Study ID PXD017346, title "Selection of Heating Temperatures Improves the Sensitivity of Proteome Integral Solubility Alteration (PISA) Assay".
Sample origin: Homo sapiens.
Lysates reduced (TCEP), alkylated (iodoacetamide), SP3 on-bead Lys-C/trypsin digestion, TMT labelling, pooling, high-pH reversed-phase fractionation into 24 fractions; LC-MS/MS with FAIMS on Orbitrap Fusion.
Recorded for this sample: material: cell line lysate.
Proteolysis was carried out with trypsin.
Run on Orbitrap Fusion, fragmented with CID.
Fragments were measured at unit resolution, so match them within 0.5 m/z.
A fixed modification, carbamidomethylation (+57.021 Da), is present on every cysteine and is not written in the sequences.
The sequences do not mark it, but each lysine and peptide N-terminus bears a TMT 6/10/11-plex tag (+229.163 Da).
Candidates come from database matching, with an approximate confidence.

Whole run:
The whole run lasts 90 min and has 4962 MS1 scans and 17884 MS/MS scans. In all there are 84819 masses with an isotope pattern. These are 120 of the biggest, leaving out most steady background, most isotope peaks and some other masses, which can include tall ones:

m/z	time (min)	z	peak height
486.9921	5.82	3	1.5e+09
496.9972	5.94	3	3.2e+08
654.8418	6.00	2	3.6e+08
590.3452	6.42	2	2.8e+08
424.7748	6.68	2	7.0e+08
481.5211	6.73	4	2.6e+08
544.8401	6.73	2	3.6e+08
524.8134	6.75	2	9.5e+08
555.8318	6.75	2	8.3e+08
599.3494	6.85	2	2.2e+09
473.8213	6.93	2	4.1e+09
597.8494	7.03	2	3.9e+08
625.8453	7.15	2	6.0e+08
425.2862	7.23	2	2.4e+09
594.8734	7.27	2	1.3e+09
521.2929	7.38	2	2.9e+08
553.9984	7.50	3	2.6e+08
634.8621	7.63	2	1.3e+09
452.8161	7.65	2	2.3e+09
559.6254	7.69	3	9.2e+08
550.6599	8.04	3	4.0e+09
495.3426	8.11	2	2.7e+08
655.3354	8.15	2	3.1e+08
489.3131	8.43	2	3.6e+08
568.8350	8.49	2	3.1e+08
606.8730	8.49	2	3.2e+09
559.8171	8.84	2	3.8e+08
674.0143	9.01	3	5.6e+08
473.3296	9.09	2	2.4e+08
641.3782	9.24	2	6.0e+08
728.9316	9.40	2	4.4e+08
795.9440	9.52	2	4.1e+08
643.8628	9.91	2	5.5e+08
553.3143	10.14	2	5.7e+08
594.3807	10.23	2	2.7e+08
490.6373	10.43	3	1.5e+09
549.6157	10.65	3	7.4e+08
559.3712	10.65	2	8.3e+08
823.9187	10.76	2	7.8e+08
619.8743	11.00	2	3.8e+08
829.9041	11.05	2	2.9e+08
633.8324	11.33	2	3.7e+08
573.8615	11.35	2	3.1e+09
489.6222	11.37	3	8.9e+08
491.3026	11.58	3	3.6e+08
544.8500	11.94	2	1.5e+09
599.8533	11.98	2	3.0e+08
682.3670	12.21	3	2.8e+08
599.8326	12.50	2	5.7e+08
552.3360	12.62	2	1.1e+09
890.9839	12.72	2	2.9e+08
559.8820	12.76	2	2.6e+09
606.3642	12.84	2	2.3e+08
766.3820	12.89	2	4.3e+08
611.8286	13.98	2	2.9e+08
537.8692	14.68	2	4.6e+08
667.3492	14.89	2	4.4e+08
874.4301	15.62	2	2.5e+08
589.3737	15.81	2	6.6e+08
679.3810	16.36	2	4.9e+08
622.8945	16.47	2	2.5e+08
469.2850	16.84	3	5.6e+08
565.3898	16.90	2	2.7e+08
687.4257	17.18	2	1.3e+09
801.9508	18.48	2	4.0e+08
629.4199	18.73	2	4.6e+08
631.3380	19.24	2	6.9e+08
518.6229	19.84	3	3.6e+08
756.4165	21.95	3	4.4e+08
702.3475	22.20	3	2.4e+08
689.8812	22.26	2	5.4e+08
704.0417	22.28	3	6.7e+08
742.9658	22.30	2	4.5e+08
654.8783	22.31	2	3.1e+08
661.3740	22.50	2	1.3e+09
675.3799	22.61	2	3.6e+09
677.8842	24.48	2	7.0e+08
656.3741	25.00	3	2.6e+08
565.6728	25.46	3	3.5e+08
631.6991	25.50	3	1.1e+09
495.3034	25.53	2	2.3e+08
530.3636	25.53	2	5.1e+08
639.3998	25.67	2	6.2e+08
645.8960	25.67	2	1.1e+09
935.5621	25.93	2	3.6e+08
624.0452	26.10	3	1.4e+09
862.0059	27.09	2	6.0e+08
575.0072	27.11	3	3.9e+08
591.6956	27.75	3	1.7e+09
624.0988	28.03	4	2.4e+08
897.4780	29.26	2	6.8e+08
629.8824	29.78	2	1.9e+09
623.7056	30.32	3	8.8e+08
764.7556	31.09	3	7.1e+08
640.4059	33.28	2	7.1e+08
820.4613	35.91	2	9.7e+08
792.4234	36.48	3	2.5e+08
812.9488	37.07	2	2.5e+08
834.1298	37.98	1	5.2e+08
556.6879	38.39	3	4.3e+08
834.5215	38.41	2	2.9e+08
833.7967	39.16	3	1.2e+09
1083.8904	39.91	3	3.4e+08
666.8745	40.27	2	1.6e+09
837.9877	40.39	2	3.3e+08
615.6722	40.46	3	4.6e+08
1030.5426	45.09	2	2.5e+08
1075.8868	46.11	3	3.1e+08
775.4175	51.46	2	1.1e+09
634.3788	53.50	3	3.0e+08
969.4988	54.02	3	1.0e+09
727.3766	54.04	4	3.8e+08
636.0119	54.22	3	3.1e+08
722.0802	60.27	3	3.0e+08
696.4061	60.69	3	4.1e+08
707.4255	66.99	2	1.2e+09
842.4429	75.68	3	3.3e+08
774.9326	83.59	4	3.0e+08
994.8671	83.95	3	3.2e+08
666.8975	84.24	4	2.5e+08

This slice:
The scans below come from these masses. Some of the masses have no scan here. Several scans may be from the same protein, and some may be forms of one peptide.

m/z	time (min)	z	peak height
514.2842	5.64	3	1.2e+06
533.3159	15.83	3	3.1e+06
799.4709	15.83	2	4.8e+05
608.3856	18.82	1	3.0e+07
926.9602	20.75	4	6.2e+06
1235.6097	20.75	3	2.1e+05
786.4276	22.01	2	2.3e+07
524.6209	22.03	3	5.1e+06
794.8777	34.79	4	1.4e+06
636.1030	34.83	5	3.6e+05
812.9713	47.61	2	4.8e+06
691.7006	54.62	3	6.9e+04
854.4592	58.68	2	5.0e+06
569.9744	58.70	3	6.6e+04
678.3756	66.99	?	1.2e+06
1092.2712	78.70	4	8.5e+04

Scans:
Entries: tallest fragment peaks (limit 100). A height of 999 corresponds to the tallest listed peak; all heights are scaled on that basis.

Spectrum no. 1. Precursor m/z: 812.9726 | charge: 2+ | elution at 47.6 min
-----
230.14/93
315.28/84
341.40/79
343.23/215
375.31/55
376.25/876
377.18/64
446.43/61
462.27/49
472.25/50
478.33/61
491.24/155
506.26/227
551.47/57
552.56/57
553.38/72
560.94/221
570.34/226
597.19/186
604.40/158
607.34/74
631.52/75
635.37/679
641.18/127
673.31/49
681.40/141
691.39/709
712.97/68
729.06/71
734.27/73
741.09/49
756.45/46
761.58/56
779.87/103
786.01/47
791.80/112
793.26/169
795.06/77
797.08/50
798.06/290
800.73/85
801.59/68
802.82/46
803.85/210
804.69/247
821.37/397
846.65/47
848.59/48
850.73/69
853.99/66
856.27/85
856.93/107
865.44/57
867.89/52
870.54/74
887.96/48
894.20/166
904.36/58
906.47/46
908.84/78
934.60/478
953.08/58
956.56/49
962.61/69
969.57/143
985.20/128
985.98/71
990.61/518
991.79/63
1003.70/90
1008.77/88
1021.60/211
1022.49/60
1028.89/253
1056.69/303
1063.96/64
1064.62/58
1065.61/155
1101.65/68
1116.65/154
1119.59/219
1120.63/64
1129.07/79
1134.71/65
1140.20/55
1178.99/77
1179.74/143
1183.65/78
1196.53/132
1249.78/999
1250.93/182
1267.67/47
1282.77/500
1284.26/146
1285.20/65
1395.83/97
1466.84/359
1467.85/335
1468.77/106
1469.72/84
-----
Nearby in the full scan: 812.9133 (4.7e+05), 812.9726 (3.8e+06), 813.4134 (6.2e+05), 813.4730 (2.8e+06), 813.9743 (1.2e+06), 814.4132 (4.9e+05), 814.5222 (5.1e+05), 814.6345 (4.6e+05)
Fragment matches: {"376.25": "y1+", "491.24": "y2+", "604.40": "y3+", "691.39": "y4+", "990.61": "y6+", "1119.59": "y7+", "1282.77": "y8+", "343.23": "b1+", "506.26": "b2+", "635.37": "b3+", "821.37": "b4+", "934.60": "b5+", "1021.60": "b6+", "1134.71": "b7+", "1249.78": "b8+", "1101.65": "y7-H2O+", "1116.65": "b7-H2O+", "315.28": "a1+", "478.33": "a2+", "607.34": "a3+", "803.85": "p-H2O++", "377.18": "y1+ isotope", "991.79": "y6+ isotope", "1022.49": "b6+ isotope", "1120.63": "y7+ isotope", "1250.93": "b8+ isotope"}
Suggested sequence: LYEWISIDK
Certainty: firm
Source protein: Phosphatidylinositol 3,4,5-trisphosphate 5-phosphatase 2 (INPPL1, O15357)

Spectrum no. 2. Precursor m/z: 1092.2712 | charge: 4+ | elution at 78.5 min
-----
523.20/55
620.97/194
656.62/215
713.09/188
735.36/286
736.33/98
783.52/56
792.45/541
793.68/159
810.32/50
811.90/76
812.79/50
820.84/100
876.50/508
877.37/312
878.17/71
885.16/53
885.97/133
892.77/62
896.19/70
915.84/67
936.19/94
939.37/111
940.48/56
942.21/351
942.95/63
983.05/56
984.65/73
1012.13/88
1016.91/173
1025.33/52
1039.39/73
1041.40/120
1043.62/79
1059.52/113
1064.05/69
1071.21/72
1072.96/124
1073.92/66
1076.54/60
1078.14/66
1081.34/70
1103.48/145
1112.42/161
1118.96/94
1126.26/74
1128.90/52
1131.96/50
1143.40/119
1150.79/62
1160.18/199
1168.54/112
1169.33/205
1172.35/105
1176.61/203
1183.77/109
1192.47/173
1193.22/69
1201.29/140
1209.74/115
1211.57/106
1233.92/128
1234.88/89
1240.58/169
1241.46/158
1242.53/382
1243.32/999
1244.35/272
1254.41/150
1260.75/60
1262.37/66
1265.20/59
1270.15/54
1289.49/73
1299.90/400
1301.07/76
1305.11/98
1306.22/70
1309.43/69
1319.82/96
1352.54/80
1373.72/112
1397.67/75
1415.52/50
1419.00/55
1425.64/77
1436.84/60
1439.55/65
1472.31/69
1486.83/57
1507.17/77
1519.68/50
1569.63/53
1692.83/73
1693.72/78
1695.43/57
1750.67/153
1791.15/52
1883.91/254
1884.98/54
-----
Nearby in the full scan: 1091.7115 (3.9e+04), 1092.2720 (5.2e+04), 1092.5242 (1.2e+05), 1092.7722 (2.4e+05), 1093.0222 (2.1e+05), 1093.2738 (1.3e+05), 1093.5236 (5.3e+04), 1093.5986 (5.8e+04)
Fragment matches: {"523.20": "y2+", "735.36": "y4+", "792.45": "y5+", "939.37": "y6+", "1242.53": "y18++", "1240.58": "b8+", "620.97": "b8++", "713.09": "b10++", "942.21": "b14++", "1112.42": "b17++", "1168.54": "b18++", "736.33": "y4+ isotope", "940.48": "y6+ isotope", "1241.46": "b8+ isotope"}
Suggested sequence: CWTYETAVALDTEIPNELPYNDYFEYFGPDFK
Certainty: good
Source protein: Histone deacetylase 1 (HDAC1, Q13547)

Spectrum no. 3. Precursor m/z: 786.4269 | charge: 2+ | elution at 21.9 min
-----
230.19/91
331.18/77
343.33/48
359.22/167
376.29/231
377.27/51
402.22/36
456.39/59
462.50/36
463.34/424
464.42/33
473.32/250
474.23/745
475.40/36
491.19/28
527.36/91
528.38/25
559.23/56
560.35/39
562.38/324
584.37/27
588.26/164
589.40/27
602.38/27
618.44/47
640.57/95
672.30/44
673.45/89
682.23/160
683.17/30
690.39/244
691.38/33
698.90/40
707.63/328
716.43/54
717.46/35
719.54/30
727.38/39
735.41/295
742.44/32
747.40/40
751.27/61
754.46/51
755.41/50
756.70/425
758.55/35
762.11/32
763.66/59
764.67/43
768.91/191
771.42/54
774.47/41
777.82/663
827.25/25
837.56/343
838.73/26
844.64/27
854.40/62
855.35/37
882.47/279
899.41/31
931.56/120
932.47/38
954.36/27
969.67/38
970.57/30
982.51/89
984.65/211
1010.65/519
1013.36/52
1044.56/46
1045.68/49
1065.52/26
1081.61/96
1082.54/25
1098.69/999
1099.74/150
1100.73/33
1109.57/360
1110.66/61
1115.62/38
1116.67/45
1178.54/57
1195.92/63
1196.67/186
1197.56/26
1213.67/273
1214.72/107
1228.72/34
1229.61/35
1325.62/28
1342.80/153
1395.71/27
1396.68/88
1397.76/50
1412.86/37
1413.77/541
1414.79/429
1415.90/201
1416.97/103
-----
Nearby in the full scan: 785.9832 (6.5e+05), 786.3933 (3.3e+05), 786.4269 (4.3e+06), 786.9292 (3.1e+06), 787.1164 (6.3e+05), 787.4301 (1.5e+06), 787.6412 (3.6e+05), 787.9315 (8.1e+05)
Fragment matches: {"376.29": "y1+", "463.34": "y2+", "562.38": "y3+", "690.39": "y4+", "837.56": "y5+", "984.65": "y6+", "1098.69": "y7+", "1213.67": "y8+", "359.22": "b1+", "474.23": "b2+", "588.26": "b3+", "735.41": "b4+", "882.47": "b5+", "1010.65": "b6+", "1109.57": "b7+", "673.45": "y4-NH3+", "456.39": "b2-H2O+", "1178.54": "b8-H2O+", "331.18": "a1+", "982.51": "a6+", "1081.61": "y7-NH3+ or a7+", "1196.67": "b8+ or y8-NH3+", "777.82": "p-H2O++", "377.27": "y1+ isotope", "464.42": "y2+ isotope", "475.40": "b2+ isotope", "589.40": "b3+ isotope", "691.38": "y4+ isotope", "838.73": "y5+ isotope", "1099.74": "y7+ isotope", "1110.66": "b7+ isotope", "1214.72": "y8+ isotope"}
Suggested sequence: EDNFFQVSK
Certainty: firm
Source protein: Riboflavin kinase (RFK, Q969G6)

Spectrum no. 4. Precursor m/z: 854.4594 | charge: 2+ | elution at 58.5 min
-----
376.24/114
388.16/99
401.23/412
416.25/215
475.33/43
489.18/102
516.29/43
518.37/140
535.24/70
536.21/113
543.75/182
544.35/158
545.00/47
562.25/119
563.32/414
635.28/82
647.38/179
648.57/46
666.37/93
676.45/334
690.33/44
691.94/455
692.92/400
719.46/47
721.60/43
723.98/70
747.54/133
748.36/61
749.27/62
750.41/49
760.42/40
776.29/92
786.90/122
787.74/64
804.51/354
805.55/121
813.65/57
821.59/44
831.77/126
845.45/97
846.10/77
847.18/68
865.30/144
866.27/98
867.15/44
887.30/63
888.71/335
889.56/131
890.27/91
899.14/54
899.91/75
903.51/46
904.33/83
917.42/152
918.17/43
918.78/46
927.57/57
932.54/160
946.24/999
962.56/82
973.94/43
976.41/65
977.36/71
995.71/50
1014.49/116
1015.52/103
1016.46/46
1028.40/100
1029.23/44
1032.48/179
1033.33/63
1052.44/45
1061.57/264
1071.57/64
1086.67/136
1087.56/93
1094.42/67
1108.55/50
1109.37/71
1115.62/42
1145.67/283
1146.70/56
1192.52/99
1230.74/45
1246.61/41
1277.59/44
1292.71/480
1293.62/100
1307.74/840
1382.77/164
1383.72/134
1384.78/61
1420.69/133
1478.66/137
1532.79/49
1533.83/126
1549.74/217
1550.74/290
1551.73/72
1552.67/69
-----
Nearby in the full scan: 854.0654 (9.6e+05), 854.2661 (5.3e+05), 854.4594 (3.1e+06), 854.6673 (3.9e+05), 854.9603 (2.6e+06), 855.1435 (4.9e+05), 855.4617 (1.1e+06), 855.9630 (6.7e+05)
Fragment matches: {"401.23": "y3+", "516.29": "y4+", "647.38": "y5+", "776.29": "y6+", "904.33": "y7+", "1032.48": "y8+", "1145.67": "y9+", "1292.71": "y10+", "416.25": "b1+", "563.32": "b2+", "676.45": "b3+", "804.51": "b4+", "932.54": "b5+", "1061.57": "b6+", "1192.52": "b7+", "1307.74": "b8+", "1420.69": "b9+", "1533.83": "b10+", "1014.49": "y8-H2O+", "845.45": "p-H2O++", "805.55": "b4+ isotope", "1033.33": "y8+ isotope", "1146.70": "y9+ isotope", "1293.62": "y10+ isotope"}
Suggested sequence: WFIQQEMDLLR
Certainty: firm
Source protein: DNA primase large subunit (PRIM2, P49643)

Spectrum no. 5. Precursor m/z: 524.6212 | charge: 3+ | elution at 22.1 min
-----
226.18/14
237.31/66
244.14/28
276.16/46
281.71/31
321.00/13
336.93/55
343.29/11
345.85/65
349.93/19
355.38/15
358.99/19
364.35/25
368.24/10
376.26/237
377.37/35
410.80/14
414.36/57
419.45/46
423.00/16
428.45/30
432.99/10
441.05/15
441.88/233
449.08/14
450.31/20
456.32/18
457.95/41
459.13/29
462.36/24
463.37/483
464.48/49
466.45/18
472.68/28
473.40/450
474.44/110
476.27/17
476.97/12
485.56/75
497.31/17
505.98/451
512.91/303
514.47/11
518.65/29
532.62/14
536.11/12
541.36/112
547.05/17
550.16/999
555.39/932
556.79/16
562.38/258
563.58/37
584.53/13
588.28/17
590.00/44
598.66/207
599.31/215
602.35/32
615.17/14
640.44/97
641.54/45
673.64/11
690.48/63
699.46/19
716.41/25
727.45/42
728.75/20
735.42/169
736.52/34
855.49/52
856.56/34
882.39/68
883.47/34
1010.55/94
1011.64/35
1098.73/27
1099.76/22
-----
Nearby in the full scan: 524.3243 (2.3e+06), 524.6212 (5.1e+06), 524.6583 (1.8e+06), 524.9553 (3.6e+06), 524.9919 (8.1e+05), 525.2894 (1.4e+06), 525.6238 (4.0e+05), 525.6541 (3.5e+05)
The same neutral mass as scan 3, at another charge and at about the same time. Recurring here: that scan's b4+, b5+, b6+, y1+, y2+, y3+, y4+ and y7+.
Fragment matches: {"376.26": "y1+", "463.37": "y2+", "562.38": "y3+", "281.71": "y3++", "690.48": "y4+", "345.85": "y4++", "419.45": "y5++", "1098.73": "y7+", "550.16": "y7++", "735.42": "b4+", "882.39": "b5+", "441.88": "b5++", "1010.55": "b6+", "505.98": "b6++", "555.39": "b7++", "598.66": "b8++ or y8-H2O++", "377.37": "y1+ isotope", "464.48": "y2+ isotope", "563.58": "y3+ isotope", "736.52": "b4+ isotope", "883.47": "b5+ isotope", "1011.64": "b6+ isotope", "1099.76": "y7+ isotope"}
Suggested sequence: EDNFFQVSK
Certainty: firm
Source protein: Riboflavin kinase (RFK, Q969G6)

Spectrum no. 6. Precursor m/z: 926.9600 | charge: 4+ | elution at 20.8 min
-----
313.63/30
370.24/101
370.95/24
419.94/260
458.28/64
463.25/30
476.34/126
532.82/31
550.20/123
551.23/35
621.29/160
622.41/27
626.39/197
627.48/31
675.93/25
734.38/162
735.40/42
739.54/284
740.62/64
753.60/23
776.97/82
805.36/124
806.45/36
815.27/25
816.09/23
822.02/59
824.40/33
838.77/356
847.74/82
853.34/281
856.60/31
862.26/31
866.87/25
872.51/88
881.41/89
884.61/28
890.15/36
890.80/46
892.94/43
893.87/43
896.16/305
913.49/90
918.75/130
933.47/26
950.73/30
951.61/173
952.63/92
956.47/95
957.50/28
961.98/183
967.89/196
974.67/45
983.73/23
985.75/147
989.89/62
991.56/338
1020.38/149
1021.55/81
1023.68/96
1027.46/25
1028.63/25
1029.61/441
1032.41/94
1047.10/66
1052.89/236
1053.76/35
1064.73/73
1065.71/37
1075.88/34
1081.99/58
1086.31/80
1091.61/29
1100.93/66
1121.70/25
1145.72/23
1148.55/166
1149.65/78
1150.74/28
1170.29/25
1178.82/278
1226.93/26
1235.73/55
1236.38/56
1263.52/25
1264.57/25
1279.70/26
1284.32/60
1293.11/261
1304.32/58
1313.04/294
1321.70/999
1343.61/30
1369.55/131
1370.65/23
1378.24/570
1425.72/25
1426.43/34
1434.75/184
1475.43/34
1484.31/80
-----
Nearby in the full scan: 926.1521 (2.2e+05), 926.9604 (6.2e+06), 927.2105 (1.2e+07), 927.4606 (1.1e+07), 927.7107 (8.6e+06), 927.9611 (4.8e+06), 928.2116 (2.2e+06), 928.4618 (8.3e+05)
Fragment matches: {"463.25": "y3+", "550.20": "y4+", "621.29": "y5+", "734.38": "y6+", "805.36": "y7+", "933.47": "y8+", "1148.55": "y11+", "1263.52": "y12+", "1029.61": "y18++", "1178.82": "y21++", "881.41": "y24+++", "956.47": "y26+++", "458.28": "b2+", "626.39": "b4+", "739.54": "b5+", "370.24": "b5++", "419.94": "b6++", "951.61": "b7+", "476.34": "b7++", "1064.73": "b8+", "1121.70": "b9+", "974.67": "b16++", "1032.41": "b17++", "776.97": "b19+++", "853.34": "b21+++", "872.51": "b22+++", "896.16": "b23+++", "967.89": "b25+++", "991.56": "b26+++", "1052.89": "b28+++", "1020.38": "y9+ or y18-H2O++", "551.23": "y4+ isotope", "622.41": "y5+ isotope", "627.48": "b4+ isotope", "735.40": "y6+ isotope", "740.62": "b5+ isotope", "806.45": "y7+ isotope", "952.63": "b7+ isotope", "1065.71": "b8+ isotope", "1149.65": "y11+ isotope", "1264.57": "y12+ isotope"}
Suggested sequence: NNPAIVIIGNNGQIHYDHQNDGASQALASCQR
Certainty: firm
Source protein: Protein ERGIC-53 (LMAN1, P49257)

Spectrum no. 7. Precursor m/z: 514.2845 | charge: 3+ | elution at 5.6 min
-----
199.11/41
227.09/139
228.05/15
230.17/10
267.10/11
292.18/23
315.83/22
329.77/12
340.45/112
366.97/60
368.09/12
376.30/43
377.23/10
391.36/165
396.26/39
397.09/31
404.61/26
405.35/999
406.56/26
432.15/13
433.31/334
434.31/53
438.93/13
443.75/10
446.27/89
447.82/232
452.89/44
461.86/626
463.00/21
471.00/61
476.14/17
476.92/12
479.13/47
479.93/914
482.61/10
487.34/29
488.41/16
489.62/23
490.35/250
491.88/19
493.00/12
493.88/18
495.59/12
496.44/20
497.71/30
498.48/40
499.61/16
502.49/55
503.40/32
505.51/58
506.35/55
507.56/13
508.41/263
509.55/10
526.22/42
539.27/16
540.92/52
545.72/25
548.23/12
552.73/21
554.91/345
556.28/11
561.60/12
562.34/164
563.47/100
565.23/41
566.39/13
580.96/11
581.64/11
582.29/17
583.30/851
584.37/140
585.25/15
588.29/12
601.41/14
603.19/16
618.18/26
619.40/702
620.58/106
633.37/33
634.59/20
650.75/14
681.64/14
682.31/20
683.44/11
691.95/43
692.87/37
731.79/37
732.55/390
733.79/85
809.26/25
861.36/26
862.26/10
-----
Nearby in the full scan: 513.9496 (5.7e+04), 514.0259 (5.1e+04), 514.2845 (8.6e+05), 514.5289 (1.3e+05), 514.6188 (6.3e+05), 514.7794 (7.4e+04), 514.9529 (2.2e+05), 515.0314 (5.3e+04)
Fragment matches: {"376.30": "y1+", "433.31": "y2+", "562.34": "y3+", "619.40": "y4+", "732.55": "y5+", "479.93": "y7++", "446.27": "b2+", "292.18": "b3++", "405.35": "b5++", "461.86": "b6++", "490.35": "b7++", "554.91": "b8++", "583.30": "b3+ or b9++", "508.41": "p-H2O+++", "377.23": "y1+ isotope", "434.31": "y2+ isotope", "620.58": "y4+ isotope"}
Suggested sequence: TDHPEIGEGK
Certainty: firm
Source protein: MICOS complex subunit MIC60 (IMMT, Q16891)

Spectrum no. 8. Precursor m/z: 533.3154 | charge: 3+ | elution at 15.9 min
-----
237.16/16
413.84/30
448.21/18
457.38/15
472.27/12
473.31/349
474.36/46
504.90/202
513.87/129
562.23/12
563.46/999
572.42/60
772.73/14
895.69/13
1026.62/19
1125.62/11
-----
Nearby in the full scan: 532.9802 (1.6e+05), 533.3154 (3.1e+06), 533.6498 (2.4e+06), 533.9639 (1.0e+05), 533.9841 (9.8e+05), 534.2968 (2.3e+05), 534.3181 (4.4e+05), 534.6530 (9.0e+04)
Fragment matches: {"473.31": "y2+", "572.42": "y3+", "413.84": "b6++", "1026.62": "b8+", "513.87": "b8++", "1125.62": "b9+", "563.46": "b9++", "504.90": "b8-H2O++", "474.36": "y2+ isotope"}
Suggested sequence: GNDPNVSLVPK
Certainty: good
Source protein: Protein PRRC2A (PRRC2A, P48634)

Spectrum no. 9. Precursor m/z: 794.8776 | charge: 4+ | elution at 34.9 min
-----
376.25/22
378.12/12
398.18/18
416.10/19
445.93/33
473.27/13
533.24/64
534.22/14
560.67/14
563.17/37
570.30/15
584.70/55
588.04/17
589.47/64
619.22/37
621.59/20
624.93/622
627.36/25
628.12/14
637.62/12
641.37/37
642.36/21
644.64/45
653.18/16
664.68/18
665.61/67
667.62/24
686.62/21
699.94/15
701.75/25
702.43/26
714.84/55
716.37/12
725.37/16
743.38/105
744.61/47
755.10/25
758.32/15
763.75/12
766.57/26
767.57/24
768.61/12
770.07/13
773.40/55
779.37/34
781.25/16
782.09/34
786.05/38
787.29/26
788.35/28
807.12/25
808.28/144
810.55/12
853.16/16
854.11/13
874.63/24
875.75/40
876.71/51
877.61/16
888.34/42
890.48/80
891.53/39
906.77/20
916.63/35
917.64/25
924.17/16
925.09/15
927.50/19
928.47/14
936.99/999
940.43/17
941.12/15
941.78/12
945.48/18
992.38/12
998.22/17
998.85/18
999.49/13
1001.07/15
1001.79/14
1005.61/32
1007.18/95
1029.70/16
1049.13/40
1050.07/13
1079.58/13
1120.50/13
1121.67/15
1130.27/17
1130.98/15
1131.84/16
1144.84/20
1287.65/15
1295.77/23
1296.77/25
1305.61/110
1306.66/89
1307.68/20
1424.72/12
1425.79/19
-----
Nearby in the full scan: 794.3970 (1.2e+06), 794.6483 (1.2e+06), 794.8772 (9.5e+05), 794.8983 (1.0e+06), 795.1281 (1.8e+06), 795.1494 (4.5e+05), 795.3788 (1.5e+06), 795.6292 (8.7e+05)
Fragment matches: {"376.25": "y1+", "627.36": "y3+", "624.93": "y14+++", "533.24": "b3+", "743.38": "b5+", "890.48": "b6+", "1005.61": "b7+", "1305.61": "b10+", "534.22": "b3+ isotope", "891.53": "b6+ isotope", "1306.66": "b10+ isotope"}
Suggested sequence: ESSPLFDDGQPWGEETEDGIMHNK
Certainty: firm
Source protein: Kinetochore protein NDC80 homolog (NDC80, O14777)

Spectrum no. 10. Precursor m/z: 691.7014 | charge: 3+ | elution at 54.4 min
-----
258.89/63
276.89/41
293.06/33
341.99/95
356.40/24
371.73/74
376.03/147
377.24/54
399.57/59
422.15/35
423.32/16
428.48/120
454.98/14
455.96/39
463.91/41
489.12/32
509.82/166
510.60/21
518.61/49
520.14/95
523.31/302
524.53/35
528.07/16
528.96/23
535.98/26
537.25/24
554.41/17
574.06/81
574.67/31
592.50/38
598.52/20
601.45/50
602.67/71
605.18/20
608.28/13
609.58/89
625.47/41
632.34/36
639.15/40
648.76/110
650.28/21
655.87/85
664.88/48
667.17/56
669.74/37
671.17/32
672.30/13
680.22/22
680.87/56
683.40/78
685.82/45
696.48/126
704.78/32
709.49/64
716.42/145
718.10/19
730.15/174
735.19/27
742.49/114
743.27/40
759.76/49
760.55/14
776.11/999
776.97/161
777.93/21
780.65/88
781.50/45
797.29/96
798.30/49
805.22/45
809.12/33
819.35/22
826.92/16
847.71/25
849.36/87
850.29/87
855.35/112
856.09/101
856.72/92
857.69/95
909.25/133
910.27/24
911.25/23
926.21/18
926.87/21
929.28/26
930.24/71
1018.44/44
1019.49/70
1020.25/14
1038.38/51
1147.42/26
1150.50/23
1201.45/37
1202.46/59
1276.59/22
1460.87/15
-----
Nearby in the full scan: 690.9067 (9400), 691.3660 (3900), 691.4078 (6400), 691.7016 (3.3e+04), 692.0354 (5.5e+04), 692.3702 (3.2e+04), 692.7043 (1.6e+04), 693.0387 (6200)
Fragment matches: {"376.03": "y1+", "523.31": "y2+", "683.40": "y3+", "341.99": "y3++", "797.29": "y4+", "609.58": "y7++", "742.49": "b4+", "855.35": "b5+", "428.48": "b5++", "1018.44": "b6+", "509.82": "b6++", "1147.42": "b7+", "574.06": "b7++", "1276.59": "b8+", "776.11": "b10++", "849.36": "b11++", "909.25": "y5-NH3+", "856.72": "y11-H2O++", "798.30": "y4+ isotope", "910.27": "y5-NH3+ isotope"}
Suggested sequence: IWNVIYEENCFK
Certainty: firm
Source protein: ERO1-like protein alpha (ERO1A, Q96HE7)

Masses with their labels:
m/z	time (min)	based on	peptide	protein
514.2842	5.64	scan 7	TDHPEIGEGK	IMMT
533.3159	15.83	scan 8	GNDPNVSLVPK	PRRC2A
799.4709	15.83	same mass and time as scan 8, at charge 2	GNDPNVSLVPK	PRRC2A
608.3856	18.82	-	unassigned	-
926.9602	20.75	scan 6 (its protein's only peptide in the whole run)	NNPAIVIIGNNGQIHYDHQNDGASQALASCQR	LMAN1 (rests on one peptide)
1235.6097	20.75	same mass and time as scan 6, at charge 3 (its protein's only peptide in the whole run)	NNPAIVIIGNNGQIHYDHQNDGASQALASCQR	LMAN1 (rests on one peptide)
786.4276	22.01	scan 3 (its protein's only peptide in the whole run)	EDNFFQVSK	RFK (rests on one peptide)
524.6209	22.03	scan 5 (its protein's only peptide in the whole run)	EDNFFQVSK	RFK (rests on one peptide)
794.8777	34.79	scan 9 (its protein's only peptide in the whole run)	ESSPLFDDGQPWGEETEDGIMHNK	NDC80 (rests on one peptide)
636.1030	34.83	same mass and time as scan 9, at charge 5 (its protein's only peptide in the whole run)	ESSPLFDDGQPWGEETEDGIMHNK	NDC80 (rests on one peptide)
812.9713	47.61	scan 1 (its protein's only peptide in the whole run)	LYEWISIDK	INPPL1 (rests on one peptide)
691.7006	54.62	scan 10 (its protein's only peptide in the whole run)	IWNVIYEENCFK	ERO1A (rests on one peptide)
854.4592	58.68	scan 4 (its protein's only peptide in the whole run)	WFIQQEMDLLR	PRIM2 (rests on one peptide)
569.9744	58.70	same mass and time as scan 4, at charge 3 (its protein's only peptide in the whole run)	WFIQQEMDLLR	PRIM2 (rests on one peptide)
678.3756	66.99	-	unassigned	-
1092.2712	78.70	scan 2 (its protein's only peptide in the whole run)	CWTYETAVALDTEIPNELPYNDYFEYFGPDFK	HDAC1 (rests on one peptide)